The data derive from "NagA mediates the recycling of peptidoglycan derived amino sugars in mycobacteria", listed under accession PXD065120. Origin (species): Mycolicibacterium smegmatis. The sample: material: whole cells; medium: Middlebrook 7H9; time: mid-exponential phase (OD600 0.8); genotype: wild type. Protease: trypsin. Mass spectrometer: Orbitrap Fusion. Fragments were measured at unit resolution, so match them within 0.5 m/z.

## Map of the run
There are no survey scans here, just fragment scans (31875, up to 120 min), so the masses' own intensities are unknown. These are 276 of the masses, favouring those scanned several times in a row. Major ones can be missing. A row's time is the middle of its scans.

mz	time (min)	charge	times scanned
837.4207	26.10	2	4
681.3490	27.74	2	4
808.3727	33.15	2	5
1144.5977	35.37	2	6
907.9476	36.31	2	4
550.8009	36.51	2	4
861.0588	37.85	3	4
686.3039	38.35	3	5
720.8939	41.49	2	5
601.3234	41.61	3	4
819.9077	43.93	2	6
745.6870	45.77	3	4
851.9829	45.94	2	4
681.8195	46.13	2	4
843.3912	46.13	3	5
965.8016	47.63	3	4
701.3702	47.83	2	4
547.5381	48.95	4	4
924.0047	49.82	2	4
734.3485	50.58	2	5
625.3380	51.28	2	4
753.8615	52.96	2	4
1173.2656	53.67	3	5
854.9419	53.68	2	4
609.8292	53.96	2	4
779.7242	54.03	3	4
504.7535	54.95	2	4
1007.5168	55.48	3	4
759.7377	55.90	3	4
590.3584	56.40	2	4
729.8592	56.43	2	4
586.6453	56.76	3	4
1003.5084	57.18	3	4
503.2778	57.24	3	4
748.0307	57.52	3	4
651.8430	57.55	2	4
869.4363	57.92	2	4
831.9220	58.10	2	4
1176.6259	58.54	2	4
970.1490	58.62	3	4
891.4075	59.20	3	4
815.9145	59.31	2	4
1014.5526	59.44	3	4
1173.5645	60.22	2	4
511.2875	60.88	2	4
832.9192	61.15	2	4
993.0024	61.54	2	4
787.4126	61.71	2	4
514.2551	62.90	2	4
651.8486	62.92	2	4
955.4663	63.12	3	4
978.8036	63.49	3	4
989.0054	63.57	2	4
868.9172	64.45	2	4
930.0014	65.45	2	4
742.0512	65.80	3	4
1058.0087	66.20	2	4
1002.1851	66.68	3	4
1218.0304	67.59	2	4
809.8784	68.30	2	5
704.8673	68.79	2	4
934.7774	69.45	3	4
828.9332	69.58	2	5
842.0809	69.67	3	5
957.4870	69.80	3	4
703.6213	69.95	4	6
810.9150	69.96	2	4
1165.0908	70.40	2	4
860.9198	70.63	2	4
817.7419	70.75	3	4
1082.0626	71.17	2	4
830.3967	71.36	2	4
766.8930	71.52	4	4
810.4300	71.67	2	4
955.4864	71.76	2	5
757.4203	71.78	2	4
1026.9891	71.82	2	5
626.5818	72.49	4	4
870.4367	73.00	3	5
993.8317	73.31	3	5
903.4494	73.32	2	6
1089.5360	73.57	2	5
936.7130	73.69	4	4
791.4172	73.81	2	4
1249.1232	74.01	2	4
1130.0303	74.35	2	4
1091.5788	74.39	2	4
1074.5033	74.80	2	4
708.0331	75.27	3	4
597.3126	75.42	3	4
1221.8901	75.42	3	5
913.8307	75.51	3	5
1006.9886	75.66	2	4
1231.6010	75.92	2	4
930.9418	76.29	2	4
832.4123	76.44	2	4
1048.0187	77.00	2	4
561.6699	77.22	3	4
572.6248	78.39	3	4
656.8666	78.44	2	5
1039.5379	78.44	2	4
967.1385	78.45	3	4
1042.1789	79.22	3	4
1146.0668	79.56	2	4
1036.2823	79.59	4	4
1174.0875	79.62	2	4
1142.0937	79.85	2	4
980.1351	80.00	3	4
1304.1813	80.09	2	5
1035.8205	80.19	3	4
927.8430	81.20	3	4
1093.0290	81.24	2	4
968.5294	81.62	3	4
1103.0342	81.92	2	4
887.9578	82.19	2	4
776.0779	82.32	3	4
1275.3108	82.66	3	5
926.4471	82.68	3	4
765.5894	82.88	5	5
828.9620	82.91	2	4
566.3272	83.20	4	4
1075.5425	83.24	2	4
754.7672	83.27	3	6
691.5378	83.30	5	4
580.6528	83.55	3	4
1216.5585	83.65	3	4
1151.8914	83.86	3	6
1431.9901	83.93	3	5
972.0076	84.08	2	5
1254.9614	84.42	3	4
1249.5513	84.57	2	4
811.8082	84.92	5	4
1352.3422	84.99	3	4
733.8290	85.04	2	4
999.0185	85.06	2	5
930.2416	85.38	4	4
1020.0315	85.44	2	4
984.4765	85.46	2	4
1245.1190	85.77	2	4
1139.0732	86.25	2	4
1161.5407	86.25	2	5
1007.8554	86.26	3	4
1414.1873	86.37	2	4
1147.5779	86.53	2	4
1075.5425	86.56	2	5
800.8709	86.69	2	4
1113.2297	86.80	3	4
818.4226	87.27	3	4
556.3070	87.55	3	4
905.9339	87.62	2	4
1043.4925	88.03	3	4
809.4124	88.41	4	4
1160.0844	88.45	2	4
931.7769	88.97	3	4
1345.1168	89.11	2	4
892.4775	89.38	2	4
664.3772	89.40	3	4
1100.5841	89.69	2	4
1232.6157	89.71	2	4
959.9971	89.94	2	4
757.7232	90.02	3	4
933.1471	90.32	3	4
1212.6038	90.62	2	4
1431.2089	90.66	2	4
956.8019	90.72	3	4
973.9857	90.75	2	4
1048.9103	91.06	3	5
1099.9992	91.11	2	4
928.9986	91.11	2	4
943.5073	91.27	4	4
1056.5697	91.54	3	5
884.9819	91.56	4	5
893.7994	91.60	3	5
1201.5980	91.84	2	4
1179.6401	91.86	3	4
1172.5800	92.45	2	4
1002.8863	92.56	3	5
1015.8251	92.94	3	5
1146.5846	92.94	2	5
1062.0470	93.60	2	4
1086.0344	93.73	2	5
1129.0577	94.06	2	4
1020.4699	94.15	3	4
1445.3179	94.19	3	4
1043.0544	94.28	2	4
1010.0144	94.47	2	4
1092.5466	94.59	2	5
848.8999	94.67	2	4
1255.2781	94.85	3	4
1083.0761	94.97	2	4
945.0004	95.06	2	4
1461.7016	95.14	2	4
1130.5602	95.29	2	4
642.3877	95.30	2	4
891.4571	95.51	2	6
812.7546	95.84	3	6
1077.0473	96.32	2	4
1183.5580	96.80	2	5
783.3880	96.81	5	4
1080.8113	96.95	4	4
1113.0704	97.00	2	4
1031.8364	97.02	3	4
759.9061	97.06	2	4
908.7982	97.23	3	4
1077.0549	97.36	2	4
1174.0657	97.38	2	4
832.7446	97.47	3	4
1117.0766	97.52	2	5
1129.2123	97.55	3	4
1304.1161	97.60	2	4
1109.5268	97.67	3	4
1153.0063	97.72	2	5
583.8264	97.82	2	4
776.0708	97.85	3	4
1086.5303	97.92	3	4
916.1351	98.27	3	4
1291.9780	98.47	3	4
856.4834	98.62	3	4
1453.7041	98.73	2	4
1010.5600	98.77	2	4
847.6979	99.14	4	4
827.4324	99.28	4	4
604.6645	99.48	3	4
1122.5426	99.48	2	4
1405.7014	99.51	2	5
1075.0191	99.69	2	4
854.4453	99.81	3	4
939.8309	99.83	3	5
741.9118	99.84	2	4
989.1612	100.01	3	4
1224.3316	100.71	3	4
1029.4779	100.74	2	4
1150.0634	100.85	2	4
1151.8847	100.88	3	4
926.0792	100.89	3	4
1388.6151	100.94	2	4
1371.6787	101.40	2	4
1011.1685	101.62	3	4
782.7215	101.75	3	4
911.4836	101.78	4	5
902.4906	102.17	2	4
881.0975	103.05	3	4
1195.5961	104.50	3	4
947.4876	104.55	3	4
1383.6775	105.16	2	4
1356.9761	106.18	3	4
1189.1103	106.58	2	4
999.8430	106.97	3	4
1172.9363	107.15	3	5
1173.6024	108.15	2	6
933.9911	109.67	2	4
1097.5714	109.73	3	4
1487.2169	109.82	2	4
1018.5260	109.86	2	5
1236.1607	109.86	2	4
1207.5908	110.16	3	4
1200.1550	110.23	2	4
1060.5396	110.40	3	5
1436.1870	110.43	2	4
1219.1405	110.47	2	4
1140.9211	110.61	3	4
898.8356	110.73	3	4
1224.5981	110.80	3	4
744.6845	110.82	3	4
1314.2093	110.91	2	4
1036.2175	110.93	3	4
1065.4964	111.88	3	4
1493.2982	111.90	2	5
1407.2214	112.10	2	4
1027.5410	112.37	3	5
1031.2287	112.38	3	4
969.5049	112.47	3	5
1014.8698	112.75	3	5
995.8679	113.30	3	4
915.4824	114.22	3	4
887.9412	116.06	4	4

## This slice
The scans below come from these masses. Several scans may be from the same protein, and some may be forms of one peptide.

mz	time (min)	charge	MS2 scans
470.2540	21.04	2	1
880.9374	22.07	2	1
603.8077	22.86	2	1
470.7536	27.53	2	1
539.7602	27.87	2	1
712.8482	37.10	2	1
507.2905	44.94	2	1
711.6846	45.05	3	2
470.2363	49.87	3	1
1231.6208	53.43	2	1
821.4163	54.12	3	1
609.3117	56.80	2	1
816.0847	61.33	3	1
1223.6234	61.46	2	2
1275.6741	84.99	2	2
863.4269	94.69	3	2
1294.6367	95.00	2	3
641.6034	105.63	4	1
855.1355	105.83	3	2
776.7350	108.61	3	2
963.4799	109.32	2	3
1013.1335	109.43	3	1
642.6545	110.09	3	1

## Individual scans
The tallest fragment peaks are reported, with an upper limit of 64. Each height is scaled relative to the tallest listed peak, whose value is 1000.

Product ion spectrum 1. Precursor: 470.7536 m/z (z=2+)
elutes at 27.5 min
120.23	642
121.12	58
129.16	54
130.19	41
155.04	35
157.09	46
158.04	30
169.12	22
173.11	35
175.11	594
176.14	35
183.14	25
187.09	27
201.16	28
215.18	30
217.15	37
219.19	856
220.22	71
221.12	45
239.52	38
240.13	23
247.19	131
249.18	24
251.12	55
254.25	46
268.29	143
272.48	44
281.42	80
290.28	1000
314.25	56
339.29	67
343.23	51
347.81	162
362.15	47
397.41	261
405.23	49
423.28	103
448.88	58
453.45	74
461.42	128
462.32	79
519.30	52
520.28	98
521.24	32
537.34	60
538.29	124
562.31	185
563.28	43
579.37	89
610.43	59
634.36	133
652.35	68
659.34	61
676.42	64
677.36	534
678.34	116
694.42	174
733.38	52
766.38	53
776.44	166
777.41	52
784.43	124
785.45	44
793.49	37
Identified fragments: y1 at 175.11 | y4 at 579.37 | y4++ at 290.28 | y5 at 694.42 | y5++ at 347.81 | y6 at 793.49 | y6++ at 397.41 | b2 at 247.19 | b3 at 362.15 | b5 at 610.43 | b6 at 766.38 | y2-NH3 at 314.25 | y4-NH3 at 562.31 | y5-H2O at 676.42 | y5-NH3 at 677.36 | y6-NH3 at 776.44 | a2 at 219.19 | y4-NH3 isotope at 563.28 | y5-NH3 isotope at 678.34 | y6-NH3 isotope at 777.41
Sequence: FVDTFRR
P(correct): 98%

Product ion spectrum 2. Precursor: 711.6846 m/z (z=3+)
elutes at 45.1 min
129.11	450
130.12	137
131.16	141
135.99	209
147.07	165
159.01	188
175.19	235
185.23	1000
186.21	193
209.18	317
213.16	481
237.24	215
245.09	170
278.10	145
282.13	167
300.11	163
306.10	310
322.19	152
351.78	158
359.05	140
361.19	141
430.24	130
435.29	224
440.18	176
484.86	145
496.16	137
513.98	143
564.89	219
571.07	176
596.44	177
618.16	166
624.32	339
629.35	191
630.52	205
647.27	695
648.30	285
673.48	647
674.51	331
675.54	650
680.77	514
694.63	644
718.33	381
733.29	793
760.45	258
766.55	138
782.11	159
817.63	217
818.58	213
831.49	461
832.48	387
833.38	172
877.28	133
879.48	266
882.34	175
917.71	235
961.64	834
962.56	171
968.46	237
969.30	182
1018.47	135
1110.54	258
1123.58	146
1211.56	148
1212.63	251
Identified fragments: y1 at 175.19 | y2 at 306.10 | y3 at 435.29 | y5 at 647.27 | y6 at 718.33 | y7 at 831.49 | y8 at 968.46 | y8++ at 484.86 | y11 at 1211.56 | y14++ at 782.11 | y15++ at 817.63 | y16++ at 882.34 | y17++ at 917.71 | b2 at 213.16 | b3 at 300.11 | b3-H2O at 282.13 | a2 at 185.23 | y5 isotope at 648.30 | y8 isotope at 969.30
Sequence: VLSAEAVDHGSVHLAPDEMR
P(correct): 99%

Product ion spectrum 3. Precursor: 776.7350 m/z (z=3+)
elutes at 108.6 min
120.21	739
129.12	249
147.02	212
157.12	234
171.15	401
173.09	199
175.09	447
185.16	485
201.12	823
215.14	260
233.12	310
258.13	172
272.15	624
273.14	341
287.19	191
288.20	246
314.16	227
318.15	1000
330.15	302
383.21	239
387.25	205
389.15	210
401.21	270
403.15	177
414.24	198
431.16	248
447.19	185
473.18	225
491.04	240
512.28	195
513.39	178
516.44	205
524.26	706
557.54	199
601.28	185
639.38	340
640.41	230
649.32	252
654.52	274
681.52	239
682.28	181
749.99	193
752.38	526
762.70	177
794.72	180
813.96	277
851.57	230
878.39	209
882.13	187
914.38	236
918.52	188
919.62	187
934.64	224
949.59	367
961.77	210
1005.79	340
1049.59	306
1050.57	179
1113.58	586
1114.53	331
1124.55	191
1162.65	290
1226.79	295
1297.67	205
Identified fragments: y1 at 175.09 | y2 at 288.20 | y3 at 387.25 | y4 at 524.26 | y5 at 639.38 | y6 at 752.38 | y7 at 851.57 | y9 at 1113.58 | y9++ at 557.54 | y10 at 1226.79 | y11 at 1297.67 | y11++ at 649.32 | y14++ at 813.96 | y16++ at 914.38 | y17++ at 949.59 | y18++ at 1005.79 | b2 at 171.15 | b3 at 318.15 | b4 at 431.16 | b10++ at 516.44 | y1-H2O at 157.12 | imm(F) at 120.21 | y9 isotope at 1114.53
Sequence: IGFLAEAEAEAIDM[Oxidation]VLDHVIR
P(correct): 99%

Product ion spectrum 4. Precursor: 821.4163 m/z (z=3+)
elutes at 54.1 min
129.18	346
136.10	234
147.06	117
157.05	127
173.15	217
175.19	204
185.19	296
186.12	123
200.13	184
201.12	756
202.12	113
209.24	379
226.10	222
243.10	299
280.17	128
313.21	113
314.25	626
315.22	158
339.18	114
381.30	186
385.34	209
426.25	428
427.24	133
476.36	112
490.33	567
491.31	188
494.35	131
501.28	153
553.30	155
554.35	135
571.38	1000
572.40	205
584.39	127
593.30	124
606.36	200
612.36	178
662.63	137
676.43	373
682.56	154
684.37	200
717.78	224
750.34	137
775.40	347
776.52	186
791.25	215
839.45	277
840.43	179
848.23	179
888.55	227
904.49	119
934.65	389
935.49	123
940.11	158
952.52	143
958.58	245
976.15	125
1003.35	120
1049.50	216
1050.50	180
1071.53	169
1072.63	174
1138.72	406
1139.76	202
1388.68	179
Identified fragments: y1 at 175.19 | y4 at 490.33 | y6 at 676.43 | y7 at 839.45 | y8 at 952.52 | y14++ at 791.25 | y15++ at 848.23 | y16++ at 904.49 | y17++ at 940.11 | b2 at 201.12 | b3 at 314.25 | b4 at 385.34 | b6 at 584.39 | y5-H2O at 571.38 | a2 at 173.15 | imm(Y) at 136.10 | y4 isotope at 491.31 | y7 isotope at 840.43
Sequence: AELAQAALNKPSNSDIYSVPM[Oxidation]AR
P(correct): 99%

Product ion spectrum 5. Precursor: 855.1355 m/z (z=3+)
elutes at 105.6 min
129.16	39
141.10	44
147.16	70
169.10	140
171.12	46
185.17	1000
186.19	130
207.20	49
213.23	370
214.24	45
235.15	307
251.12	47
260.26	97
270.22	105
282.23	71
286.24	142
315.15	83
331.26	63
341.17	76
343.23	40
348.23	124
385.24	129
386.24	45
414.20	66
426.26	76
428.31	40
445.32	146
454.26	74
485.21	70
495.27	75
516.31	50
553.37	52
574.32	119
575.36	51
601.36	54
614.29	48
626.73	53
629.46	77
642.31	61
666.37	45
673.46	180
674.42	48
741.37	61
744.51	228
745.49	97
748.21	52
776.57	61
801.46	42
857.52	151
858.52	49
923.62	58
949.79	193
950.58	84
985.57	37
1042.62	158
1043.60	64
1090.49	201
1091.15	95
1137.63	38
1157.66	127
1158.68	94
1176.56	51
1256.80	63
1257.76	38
Identified fragments: y1 at 147.16 | y2 at 260.26 | y3 at 331.26 | y4 at 445.32 | y5 at 574.32 | y6 at 673.46 | y7 at 744.51 | y8 at 857.52 | y10 at 985.57 | y11 at 1042.62 | y12 at 1157.66 | y13 at 1256.80 | y18++ at 949.79 | y21++ at 1090.49 | b2 at 213.23 | b3 at 270.22 | b4 at 385.24 | b6 at 553.37 | b7 at 666.37 | y1-H2O at 129.16 | y4-NH3 at 428.31 | a2 at 185.17 | a5 at 454.26 | b4 isotope at 386.24 | y5 isotope at 575.36 | y6 isotope at 674.42 | y8 isotope at 858.52 | y11 isotope at 1043.60 | y12 isotope at 1158.68 | y13 isotope at 1257.76
Sequence: VLGDPALPHLFFVDGGALAVENALK
P(correct): 99%

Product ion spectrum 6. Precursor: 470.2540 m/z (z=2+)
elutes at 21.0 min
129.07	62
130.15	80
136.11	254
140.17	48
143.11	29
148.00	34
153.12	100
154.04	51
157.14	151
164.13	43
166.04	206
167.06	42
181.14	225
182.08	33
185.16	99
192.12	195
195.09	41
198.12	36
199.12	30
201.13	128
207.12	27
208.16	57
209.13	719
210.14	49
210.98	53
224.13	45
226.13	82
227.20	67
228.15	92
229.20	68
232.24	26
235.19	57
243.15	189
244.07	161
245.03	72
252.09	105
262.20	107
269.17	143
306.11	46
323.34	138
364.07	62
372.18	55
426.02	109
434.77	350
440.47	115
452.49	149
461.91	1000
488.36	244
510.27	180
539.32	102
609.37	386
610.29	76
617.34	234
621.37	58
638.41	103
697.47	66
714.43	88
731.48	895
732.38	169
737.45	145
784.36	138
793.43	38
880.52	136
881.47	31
Identified fragments: y2 at 262.20 | y4 at 488.36 | y5 at 617.34 | y6 at 731.48 | y7++ at 434.77 | b2 at 209.13 | b3 at 323.34 | y1-H2O at 157.14 | y6-NH3 at 714.43 | b3-NH3 at 306.11 | a2 at 181.14 | a7 at 737.45 | y6 isotope at 732.38
Sequence: AHNEIISR
P(correct): 99%

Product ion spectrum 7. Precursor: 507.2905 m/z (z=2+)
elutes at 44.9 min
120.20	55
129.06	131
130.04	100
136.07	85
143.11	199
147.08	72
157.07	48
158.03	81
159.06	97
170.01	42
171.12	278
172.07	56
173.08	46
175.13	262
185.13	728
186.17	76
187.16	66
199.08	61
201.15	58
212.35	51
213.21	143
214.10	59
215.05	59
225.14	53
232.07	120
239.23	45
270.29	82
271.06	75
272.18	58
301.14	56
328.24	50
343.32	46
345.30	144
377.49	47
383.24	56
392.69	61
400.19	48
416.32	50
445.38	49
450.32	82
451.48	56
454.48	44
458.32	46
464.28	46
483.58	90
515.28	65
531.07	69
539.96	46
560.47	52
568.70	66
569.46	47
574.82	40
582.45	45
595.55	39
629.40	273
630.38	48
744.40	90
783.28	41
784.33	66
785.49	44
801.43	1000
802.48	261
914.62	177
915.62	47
Identified fragments: y1 at 175.13 | y3 at 345.30 | y4 at 458.32 | y5 at 515.28 | y6 at 629.40 | y7 at 744.40 | y8 at 801.43 | y9 at 914.62 | b2 at 213.21 | b3 at 270.29 | y1-NH3 at 158.03 | y3-NH3 at 328.24 | a2 at 185.13 | y6 isotope at 630.38 | y8 isotope at 802.48 | y9 isotope at 915.62
Sequence: VLGDNGIGLR
P(correct): 99%

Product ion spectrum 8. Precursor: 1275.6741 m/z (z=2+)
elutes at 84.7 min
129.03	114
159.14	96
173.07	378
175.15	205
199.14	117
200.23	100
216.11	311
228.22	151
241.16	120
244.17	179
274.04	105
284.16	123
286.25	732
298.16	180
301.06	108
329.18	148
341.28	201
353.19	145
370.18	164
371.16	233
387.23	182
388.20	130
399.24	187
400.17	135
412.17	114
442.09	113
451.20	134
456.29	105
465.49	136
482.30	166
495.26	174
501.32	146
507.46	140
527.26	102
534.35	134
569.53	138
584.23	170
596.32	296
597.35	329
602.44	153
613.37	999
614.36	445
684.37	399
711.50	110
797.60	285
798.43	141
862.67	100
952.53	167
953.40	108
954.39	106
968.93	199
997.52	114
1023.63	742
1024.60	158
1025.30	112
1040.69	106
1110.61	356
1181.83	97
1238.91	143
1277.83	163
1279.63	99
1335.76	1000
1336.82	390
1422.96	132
Identified fragments: y1 at 175.15 | y3 at 387.23 | y5 at 613.37 | y6 at 684.37 | y7 at 797.60 | y9 at 1023.63 | y10 at 1110.61 | y13 at 1335.76 | y20++ at 968.93 | b2 at 173.07 | b3 at 286.25 | b4 at 399.24 | b7 at 711.50 | b5-H2O at 495.26 | b6-NH3 at 597.35 | b6-H2O or y5-NH3 at 596.32 | y7 isotope at 798.43 | y13 isotope at 1336.82
Sequence: TALLNTPVSGSSSPGASPELAPELVR
P(correct): 99%

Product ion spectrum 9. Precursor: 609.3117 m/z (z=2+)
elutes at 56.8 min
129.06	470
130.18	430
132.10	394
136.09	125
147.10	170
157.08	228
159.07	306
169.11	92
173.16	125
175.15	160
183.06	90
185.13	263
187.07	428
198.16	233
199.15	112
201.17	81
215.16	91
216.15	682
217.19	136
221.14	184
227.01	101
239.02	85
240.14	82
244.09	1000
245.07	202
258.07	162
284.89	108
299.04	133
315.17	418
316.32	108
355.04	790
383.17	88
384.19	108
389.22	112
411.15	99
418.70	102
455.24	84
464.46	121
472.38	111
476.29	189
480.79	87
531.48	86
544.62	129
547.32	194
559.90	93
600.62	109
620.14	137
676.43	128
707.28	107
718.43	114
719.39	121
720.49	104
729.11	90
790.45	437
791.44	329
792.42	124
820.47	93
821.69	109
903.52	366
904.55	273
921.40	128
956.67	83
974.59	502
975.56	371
Identified fragments: y1 at 147.10 | y3 at 389.22 | y4 at 476.29 | y5 at 547.32 | y6 at 676.43 | y7 at 790.45 | y8 at 903.52 | y9 at 974.59 | b2 at 244.09 | b3 at 315.17 | y1-H2O at 129.06 | a2 at 216.15 | precursor-H2O++ at 600.62 | imm(W) at 159.07 | y8 isotope at 904.55 | y9 isotope at 975.56
Sequence: GWALNEASLEK
P(correct): 99%

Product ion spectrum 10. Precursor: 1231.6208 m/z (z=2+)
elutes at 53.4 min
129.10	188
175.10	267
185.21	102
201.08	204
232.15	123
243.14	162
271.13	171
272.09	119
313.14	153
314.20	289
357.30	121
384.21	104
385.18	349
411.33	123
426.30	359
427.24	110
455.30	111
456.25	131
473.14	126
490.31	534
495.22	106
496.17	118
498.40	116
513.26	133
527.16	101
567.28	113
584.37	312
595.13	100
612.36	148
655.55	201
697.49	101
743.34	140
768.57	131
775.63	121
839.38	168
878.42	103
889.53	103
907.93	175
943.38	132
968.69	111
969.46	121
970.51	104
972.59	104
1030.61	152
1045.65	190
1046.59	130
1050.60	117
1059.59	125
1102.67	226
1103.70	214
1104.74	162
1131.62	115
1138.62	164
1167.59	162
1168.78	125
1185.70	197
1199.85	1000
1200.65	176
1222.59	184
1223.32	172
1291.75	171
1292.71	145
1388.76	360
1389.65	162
Same neutral mass as scan 4, at another charge. Shared peaks include that scan's b2, b3, b4, b6, y1, y4 and y7.
Identified fragments: y1 at 175.10 | y4 at 490.31 | y7 at 839.38 | y21++ at 1131.62 | b2 at 201.08 | b3 at 314.20 | b4 at 385.18 | b5 at 513.26 | b6 at 584.37 | b8 at 768.57 | b5-H2O at 495.22 | b5-NH3 at 496.17 | b6-NH3 at 567.28 | b13-NH3 at 1291.75 | a4 at 357.30 | precursor-H2O++ at 1222.59 | b13-NH3 isotope at 1292.71
Sequence: AELAQAALNKPSNSDIYSVPM[Oxidation]AR
P(correct): 90%

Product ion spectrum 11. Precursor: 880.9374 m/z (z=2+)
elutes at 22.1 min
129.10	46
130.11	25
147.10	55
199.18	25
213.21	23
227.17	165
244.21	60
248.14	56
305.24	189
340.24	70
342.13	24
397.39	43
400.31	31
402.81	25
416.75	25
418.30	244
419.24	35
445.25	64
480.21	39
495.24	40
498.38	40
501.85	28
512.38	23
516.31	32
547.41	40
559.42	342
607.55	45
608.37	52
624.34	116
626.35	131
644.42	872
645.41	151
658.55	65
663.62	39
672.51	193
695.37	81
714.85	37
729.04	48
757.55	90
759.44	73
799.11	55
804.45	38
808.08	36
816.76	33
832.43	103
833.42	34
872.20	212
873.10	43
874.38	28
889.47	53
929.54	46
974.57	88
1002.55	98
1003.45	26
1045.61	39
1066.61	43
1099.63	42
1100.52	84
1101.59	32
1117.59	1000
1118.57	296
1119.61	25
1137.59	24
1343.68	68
Identified fragments: y1 at 147.10 | y2 at 248.14 | y3 at 305.24 | y4 at 418.30 | y5 at 547.41 | y6 at 644.42 | y7 at 759.44 | y9 at 929.54 | y10 at 1066.61 | y11 at 1137.59 | b2 at 244.21 | b4 at 495.24 | b5 at 624.34 | b6 at 695.37 | b7 at 832.43 | b8 at 889.47 | b9 at 1002.55 | b10 at 1117.59 | b10++ at 559.42 | b12 at 1343.68 | b12++ at 672.51 | b14++ at 757.55 | y1-H2O at 129.10 | y4-H2O at 400.31 | y6-H2O at 626.35 | b2-NH3 at 227.17 | b10-H2O at 1099.63 | b10-NH3 at 1100.52 | a7 at 804.45 | a9 at 974.57 | precursor-H2O++ at 872.20 | y4 isotope at 419.24 | y6 isotope at 645.41 | b7 isotope at 833.42 | b9 isotope at 1003.45 | b10-NH3 isotope at 1101.59 | b10 isotope at 1118.57
Sequence: SRHNEAHGIDPELGTK
P(correct): 99%

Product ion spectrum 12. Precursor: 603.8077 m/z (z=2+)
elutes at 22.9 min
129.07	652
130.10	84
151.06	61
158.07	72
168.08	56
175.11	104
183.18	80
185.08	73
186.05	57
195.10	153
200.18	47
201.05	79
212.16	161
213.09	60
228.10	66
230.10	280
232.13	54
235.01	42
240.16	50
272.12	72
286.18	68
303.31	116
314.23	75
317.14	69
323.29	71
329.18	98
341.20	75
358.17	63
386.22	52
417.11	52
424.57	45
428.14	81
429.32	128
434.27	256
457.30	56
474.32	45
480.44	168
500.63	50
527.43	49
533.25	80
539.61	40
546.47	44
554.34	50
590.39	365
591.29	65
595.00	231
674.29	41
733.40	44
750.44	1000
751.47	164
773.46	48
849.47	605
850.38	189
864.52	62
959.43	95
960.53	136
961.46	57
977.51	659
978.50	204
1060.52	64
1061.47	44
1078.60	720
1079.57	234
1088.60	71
Identified fragments: y1 at 175.11 | y2 at 232.13 | y3 at 303.31 | y4 at 434.27 | y5 at 533.25 | y6 at 590.39 | y7 at 750.44 | y8 at 849.47 | y9 at 977.51 | y10 at 1078.60 | b2 at 230.10 | b3 at 358.17 | b4 at 457.30 | b6 at 674.29 | b7 at 773.46 | y1-NH3 at 158.07 | y3-NH3 at 286.18 | y7-NH3 at 733.40 | y9-NH3 at 960.53 | y10-H2O at 1060.52 | b2-H2O at 212.16 | b3-NH3 at 341.20 | a4 at 429.32 | precursor-H2O++ at 595.00 | y6 isotope at 591.29 | y7 isotope at 751.47 | y8 isotope at 850.38 | y9-NH3 isotope at 961.46 | y9 isotope at 978.50 | y10 isotope at 1079.57
Sequence: KTQVC[Carbamidomethyl]GVMAGR
P(correct): 99%

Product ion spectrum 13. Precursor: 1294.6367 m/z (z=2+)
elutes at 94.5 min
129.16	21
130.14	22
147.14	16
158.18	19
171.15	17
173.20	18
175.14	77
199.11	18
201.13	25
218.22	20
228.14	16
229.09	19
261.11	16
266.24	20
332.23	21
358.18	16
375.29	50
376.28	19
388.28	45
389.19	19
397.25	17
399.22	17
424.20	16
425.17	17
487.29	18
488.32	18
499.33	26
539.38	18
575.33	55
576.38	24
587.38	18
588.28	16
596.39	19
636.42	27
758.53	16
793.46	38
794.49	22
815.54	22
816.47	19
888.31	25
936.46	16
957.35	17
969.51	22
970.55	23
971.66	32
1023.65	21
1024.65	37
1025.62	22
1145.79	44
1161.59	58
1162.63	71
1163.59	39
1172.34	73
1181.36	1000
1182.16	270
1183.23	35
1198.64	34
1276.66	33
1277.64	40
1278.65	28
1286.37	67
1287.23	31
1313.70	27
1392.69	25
Identified fragments: y1 at 175.14 | y3 at 375.29 | y5 at 575.33 | y11 at 1161.59 | y12 at 1276.66 | b4 at 397.25 | b7 at 815.54 | b9 at 969.51 | a2 at 201.13 | y5 isotope at 576.38
Sequence: IDAPYVRPGLDDDAMAALEAESLR
P(correct): 90%

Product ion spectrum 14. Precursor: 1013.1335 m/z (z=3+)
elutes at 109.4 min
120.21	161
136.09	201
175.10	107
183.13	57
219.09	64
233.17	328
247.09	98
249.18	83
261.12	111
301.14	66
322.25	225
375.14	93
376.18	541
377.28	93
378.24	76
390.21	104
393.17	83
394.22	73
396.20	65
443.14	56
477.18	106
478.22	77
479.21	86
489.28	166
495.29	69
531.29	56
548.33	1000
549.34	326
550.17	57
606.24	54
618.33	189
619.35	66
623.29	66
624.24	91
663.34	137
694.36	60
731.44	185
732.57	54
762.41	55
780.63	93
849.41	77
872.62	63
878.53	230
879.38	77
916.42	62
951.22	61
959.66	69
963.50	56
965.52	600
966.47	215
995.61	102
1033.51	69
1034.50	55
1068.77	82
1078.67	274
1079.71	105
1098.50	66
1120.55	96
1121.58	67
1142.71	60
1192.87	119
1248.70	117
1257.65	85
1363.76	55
Identified fragments: y1 at 175.10 | y2 at 322.25 | y4 at 548.33 | y5 at 663.34 | y7 at 849.41 | y9 at 1033.51 | y11 at 1257.65 | y14++ at 780.63 | y16++ at 872.62 | y17++ at 916.42 | y20++ at 1068.77 | y22++ at 1192.87 | b2 at 261.12 | b3 at 376.18 | y4-NH3 at 531.29 | b4-H2O at 489.28 | a2 at 233.17 | a4 at 479.21 | y10 or b9 at 1120.55 | b3 isotope at 377.28 | y4 isotope at 549.34 | y9 isotope at 1034.50
Sequence: FLDMFTFFASSALGMNHSALADDPEFR
P(correct): 99%

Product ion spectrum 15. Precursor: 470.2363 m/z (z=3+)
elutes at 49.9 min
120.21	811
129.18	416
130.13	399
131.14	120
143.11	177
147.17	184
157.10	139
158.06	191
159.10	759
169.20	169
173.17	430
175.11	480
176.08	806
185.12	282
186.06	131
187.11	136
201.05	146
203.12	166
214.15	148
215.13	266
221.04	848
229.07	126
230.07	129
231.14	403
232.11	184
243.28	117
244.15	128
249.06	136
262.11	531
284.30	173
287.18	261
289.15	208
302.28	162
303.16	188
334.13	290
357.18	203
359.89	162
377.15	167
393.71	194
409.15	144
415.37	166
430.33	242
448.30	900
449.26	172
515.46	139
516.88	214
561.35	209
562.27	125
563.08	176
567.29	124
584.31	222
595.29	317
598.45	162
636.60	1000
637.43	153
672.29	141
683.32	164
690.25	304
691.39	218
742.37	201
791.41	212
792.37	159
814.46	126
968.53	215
Identified fragments: y1 at 175.11 | y3 at 377.15 | y4 at 448.30 | y5 at 595.29 | y6 at 742.37 | y8 at 968.53 | y9++ at 563.08 | y10++ at 636.60 | b2++ at 143.11 | b3++ at 221.04 | b5++ at 334.13 | b6 at 814.46 | b8++ at 516.88 | y1-H2O at 157.10 | y4-H2O at 430.33 | imm(F) at 120.21 | y4 isotope at 449.26
Sequence: HFRPEFFAAMR
P(correct): 99%

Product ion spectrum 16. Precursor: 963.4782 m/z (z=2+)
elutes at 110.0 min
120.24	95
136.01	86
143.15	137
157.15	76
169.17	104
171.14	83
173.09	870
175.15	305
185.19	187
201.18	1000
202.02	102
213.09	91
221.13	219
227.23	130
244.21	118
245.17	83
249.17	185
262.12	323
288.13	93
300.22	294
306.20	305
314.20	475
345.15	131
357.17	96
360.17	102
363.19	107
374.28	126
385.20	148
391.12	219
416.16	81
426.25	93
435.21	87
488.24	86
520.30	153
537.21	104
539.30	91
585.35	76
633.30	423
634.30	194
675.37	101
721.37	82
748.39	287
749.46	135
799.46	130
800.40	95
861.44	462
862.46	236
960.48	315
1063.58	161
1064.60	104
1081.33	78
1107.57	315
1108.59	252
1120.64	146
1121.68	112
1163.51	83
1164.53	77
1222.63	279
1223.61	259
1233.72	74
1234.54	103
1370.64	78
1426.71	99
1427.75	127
Identified fragments: y1 at 175.15 | y2 at 262.12 | y3 at 391.12 | y4 at 520.30 | y5 at 633.30 | y6 at 748.39 | y7 at 861.44 | y8 at 960.48 | y9 at 1107.57 | y10 at 1222.63 | y12 at 1426.71 | b2 at 201.18 | b3 at 314.20 | b4 at 385.20 | y1-H2O at 157.15 | y2-H2O at 244.21 | b6-H2O at 539.30 | a2 at 173.09 | a4 at 357.17 | y5 isotope at 634.30 | y6 isotope at 749.46 | y7 isotope at 862.46 | y9 isotope at 1108.59 | y10 isotope at 1223.61
Sequence: SILADGFDFVLDLEESR
P(correct): 99%

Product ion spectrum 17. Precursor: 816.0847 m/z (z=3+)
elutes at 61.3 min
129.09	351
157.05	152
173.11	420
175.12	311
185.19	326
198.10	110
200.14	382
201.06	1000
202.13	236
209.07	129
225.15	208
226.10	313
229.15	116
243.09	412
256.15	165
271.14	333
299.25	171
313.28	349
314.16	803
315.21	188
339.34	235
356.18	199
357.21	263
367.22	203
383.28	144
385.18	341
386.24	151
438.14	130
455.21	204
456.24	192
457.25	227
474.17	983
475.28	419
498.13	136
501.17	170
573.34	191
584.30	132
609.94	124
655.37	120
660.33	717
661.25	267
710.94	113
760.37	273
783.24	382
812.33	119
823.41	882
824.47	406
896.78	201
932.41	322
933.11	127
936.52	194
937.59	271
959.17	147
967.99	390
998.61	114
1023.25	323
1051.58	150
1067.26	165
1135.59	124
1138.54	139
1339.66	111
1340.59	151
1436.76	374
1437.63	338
Against scan 10, this peptide measures about 15.99 Da lighter. Recurring here: scan 10's b2, b3, b4, b6 and y1. Shifted by that mass: that scan's y4 to 474.17, y7 to 823.41.
Identified fragments: y1 at 175.12 | y4 at 474.17 | y5 at 573.34 | y6 at 660.33 | y7 at 823.41 | y8 at 936.52 | y9 at 1051.58 | y10 at 1138.54 | y12 at 1339.66 | y13 at 1436.76 | y14++ at 783.24 | y16++ at 896.78 | y17++ at 932.41 | y20++ at 1067.26 | b2 at 201.06 | b3 at 314.16 | b4 at 385.18 | b6 at 584.30 | b7 at 655.37 | b16++ at 812.33 | b18++ at 937.59 | y1-H2O at 157.05 | y2-NH3 at 229.15 | y4-NH3 at 457.25 | b4-H2O at 367.22 | a2 at 173.11 | a4 at 357.21 | y4 isotope at 475.28 | y6 isotope at 661.25 | y7 isotope at 824.47 | y13 isotope at 1437.63
Sequence: AELAQAALNKPSNSDIYSVPMAR
P(correct): 99%

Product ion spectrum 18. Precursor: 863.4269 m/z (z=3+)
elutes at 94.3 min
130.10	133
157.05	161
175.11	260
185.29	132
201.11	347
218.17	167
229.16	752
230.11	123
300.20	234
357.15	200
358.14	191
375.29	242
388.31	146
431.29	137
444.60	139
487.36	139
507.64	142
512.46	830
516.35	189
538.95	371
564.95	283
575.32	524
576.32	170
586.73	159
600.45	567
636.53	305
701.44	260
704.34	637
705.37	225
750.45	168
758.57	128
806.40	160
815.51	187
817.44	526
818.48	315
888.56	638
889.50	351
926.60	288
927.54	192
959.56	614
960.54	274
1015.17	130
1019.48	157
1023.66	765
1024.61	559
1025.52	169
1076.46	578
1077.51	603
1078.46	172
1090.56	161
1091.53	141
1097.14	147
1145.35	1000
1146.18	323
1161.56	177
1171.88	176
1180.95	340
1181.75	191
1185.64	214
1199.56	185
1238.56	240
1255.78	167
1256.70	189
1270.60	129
The same neutral mass as scan 13, at another charge and at about the same time. The peaks in common include scan 13's y1, y3, y5 and y11.
Identified fragments: y1 at 175.11 | y3 at 375.29 | y5 at 575.32 | y6 at 704.34 | y7 at 817.44 | y8 at 888.56 | y9 at 959.56 | y10 at 1090.56 | y11 at 1161.56 | y19++ at 1015.17 | y21++ at 1145.35 | y22++ at 1180.95 | y23++ at 1238.56 | b2 at 229.16 | b3 at 300.20 | y1-H2O at 157.05 | y3-H2O at 357.15 | b15-H2O++ at 806.40 | a2 at 201.11 | b7 or b15++ at 815.51 | y5 isotope at 576.32 | y6 isotope at 705.37 | y7 isotope at 818.48 | y8 isotope at 889.50 | y9 isotope at 960.54 | y10 isotope at 1091.53
Sequence: IDAPYVRPGLDDDAMAALEAESLR
P(correct): 99%

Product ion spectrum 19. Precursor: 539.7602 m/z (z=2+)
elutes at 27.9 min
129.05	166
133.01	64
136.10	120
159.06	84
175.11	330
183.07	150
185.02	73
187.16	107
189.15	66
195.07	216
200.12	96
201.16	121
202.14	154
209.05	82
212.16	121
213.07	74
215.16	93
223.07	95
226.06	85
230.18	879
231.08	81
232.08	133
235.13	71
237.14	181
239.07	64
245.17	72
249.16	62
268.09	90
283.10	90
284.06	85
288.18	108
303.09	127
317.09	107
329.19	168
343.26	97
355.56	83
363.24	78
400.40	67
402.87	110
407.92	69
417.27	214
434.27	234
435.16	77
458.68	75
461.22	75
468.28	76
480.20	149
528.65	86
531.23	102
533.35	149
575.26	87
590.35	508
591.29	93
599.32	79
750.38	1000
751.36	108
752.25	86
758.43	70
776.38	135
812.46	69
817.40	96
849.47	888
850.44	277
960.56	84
Relative to scan 12, this peptide measures about 128.09 Da lighter. Recurring here: scan 12's y1, y2, y3, y4, y5, y6, y7 and y8. Shifted by that mass: that scan's b3 to 230.18 (b2 here), b4 to 329.19 (b3 here).
Identified fragments: y1 at 175.11 | y2 at 232.08 | y3 at 303.09 | y4 at 434.27 | y5 at 533.35 | y6 at 590.35 | y7 at 750.38 | y8 at 849.47 | b2 at 230.18 | b3 at 329.19 | b7 at 776.38 | y2-NH3 at 215.16 | y4-NH3 at 417.27 | b2-H2O at 212.16 | b7-H2O at 758.43 | a2 at 202.14 | a4 at 461.22 | y4 isotope at 435.16 | y6 isotope at 591.29 | y7 isotope at 751.36 | y8 isotope at 850.44
Sequence: TQVC[Carbamidomethyl]GVMAGR
P(correct): 99%

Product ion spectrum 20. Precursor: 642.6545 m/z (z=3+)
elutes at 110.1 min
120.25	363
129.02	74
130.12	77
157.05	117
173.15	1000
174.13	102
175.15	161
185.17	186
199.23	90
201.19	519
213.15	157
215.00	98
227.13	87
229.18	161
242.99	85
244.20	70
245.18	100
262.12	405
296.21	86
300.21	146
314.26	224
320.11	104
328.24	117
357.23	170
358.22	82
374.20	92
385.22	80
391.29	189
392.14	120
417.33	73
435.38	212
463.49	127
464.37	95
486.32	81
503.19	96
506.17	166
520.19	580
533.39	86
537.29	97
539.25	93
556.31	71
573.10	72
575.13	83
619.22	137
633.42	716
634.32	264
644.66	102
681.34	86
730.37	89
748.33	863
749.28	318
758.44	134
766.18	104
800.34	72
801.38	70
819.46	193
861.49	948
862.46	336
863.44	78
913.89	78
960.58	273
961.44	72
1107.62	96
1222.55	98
Same neutral mass as scan 16, at another charge and at about the same time. Shared peaks include scan 16's y3, y4, y5, y6, y7, y8, y9 and y10.
Identified fragments: y1 at 175.15 | y2 at 262.12 | y3 at 391.29 | y4 at 520.19 | y5 at 633.42 | y6 at 748.33 | y7 at 861.49 | y8 at 960.58 | y9 at 1107.62 | y10 at 1222.55 | b2 at 201.19 | b3 at 314.26 | b4 at 385.22 | b8 at 819.46 | b10++ at 533.39 | y2-NH3 at 245.18 | y3-NH3 at 374.20 | y6-H2O at 730.37 | b3-H2O at 296.21 | b6-H2O at 539.25 | a2 at 173.15 | imm(F) at 120.25 | y5 isotope at 634.32 | y6 isotope at 749.28 | y7 isotope at 862.46 | y8 isotope at 961.44
Sequence: SILADGFDFVLDLEESR
P(correct): 99%

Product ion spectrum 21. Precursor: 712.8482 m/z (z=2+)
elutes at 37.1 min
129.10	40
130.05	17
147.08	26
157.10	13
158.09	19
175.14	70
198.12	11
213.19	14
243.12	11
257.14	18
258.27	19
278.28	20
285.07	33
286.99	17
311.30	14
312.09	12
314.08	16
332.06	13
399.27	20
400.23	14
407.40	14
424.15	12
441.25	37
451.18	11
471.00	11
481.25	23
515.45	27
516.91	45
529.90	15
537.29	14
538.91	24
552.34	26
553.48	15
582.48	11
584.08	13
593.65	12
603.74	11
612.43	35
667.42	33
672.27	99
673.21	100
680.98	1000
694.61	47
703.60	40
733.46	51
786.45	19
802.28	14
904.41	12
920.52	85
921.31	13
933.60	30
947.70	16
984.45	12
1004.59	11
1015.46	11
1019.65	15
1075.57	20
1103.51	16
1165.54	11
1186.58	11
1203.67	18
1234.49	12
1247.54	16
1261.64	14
Identified fragments: y1 at 175.14 | b2 at 285.07 | b3 at 441.25 | b5 at 667.42 | b7++ at 481.25 | b8++ at 516.91 | b9++ at 552.34 | a7 at 933.60 | a9 at 1075.57
Sequence: HFRPEFFAAM[Oxidation]R
P(correct): 90%

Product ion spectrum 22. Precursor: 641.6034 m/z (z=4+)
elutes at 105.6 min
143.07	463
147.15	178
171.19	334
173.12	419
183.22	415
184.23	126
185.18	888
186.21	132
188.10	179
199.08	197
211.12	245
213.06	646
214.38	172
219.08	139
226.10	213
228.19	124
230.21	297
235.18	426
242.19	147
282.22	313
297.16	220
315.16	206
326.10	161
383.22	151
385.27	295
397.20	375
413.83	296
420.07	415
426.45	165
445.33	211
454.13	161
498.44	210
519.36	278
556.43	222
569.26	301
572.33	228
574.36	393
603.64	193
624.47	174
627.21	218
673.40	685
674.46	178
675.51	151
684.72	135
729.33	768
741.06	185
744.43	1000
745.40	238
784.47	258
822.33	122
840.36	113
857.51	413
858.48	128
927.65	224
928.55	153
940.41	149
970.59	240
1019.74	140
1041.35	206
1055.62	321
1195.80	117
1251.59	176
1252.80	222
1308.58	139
The same neutral mass as scan 5, at another charge and at about the same time. The peaks in common include scan 5's b2, b4, y1, y4, y5, y6, y7 and y8.
Identified fragments: y1 at 147.15 | y4 at 445.33 | y5 at 574.36 | y6 at 673.40 | y7 at 744.43 | y8 at 857.51 | y9 at 928.55 | y23+++ at 784.47 | y24+++ at 822.33 | b2 at 213.06 | b4 at 385.27 | a2 at 185.18 | a3 or y2-H2O at 242.19 | y6 isotope at 674.46 | y8 isotope at 858.48
Sequence: VLGDPALPHLFFVDGGALAVENALK
P(correct): 90%

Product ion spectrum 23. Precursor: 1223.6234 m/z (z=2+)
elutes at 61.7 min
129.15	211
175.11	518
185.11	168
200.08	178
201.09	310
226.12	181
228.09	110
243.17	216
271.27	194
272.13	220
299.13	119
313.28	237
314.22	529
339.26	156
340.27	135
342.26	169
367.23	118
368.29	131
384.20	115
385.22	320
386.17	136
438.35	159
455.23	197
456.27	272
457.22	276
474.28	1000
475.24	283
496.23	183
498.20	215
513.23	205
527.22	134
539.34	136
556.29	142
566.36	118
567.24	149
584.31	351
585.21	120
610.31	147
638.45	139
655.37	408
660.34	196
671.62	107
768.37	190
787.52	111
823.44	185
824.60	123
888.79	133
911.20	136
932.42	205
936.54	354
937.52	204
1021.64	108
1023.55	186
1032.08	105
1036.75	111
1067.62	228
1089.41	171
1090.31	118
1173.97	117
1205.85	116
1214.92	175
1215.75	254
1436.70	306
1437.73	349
Same neutral mass as scan 17, in a different charge state and at about the same time. The peaks in common include that scan's b6, b7, y1, y4, y6, y7, y8 and y13.
Identified fragments: y1 at 175.11 | y4 at 474.28 | y6 at 660.34 | y7 at 823.44 | y8 at 936.54 | y13 at 1436.70 | b2 at 201.09 | b3 at 314.22 | b4 at 385.22 | b5 at 513.23 | b6 at 584.31 | b7 at 655.37 | b8 at 768.37 | y2-H2O at 228.09 | y4-H2O at 456.27 | y4-NH3 at 457.22 | b4-H2O at 367.23 | b5-NH3 at 496.23 | b6-H2O at 566.36 | b6-NH3 at 567.24 | b7-NH3 at 638.45 | a6 or y5-NH3 at 556.29 | precursor-H2O++ at 1214.92 | y4 isotope at 475.24 | b6 isotope at 585.21 | y7 isotope at 824.60 | y8 isotope at 937.52
Sequence: AELAQAALNKPSNSDIYSVPMAR
P(correct): 99%

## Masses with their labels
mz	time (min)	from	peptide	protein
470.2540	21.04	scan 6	AHNEIISR	ppnK
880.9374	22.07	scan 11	SRHNEAHGIDPELGTK	lat
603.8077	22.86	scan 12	KTQVC[Carbamidomethyl]GVMAGR	lat
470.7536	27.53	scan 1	FVDTFRR	lat
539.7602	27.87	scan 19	TQVC[Carbamidomethyl]GVMAGR	lat
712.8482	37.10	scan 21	HFRPEFFAAM[Oxidation]R	lat
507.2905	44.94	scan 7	VLGDNGIGLR	ppnK
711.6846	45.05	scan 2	VLSAEAVDHGSVHLAPDEMR	ppnK
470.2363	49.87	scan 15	HFRPEFFAAMR	lat
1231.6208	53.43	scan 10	AELAQAALNKPSNSDIYSVPM[Oxidation]AR	lat
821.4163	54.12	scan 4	AELAQAALNKPSNSDIYSVPM[Oxidation]AR	lat
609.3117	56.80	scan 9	GWALNEASLEK	ppnK
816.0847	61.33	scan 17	AELAQAALNKPSNSDIYSVPMAR	lat
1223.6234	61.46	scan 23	AELAQAALNKPSNSDIYSVPMAR	lat
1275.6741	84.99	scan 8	TALLNTPVSGSSSPGASPELAPELVR	lat
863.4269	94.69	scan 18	IDAPYVRPGLDDDAMAALEAESLR	lat
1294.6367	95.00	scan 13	IDAPYVRPGLDDDAMAALEAESLR	lat
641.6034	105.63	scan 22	VLGDPALPHLFFVDGGALAVENALK	lat
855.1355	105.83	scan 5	VLGDPALPHLFFVDGGALAVENALK	lat
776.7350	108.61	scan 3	IGFLAEAEAEAIDM[Oxidation]VLDHVIR	ppnK
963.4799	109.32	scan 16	SILADGFDFVLDLEESR	lat
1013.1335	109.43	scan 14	FLDMFTFFASSALGMNHSALADDPEFR	lat
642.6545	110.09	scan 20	SILADGFDFVLDLEESR	lat

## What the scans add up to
- Scans 1, 4, 5, 8, 10, 11, 12, 13, 14, 15, 16, 17, 18, 19, 20, 21, 22 and 23: 11 peptides of L-lysine-epsilon aminotransferase (lat, I7FH82). These scans cover residues 2-27, 33-49, 62-143, 150-165, 202-225, 254-264 and 307-317 of its 454 residues.
- Scans 2, 3, 6, 7 and 9: 5 peptides of NAD kinase (ppnK, I7FN33). These scans cover residues 28-57, 110-130 and 147-165 of its 307 residues.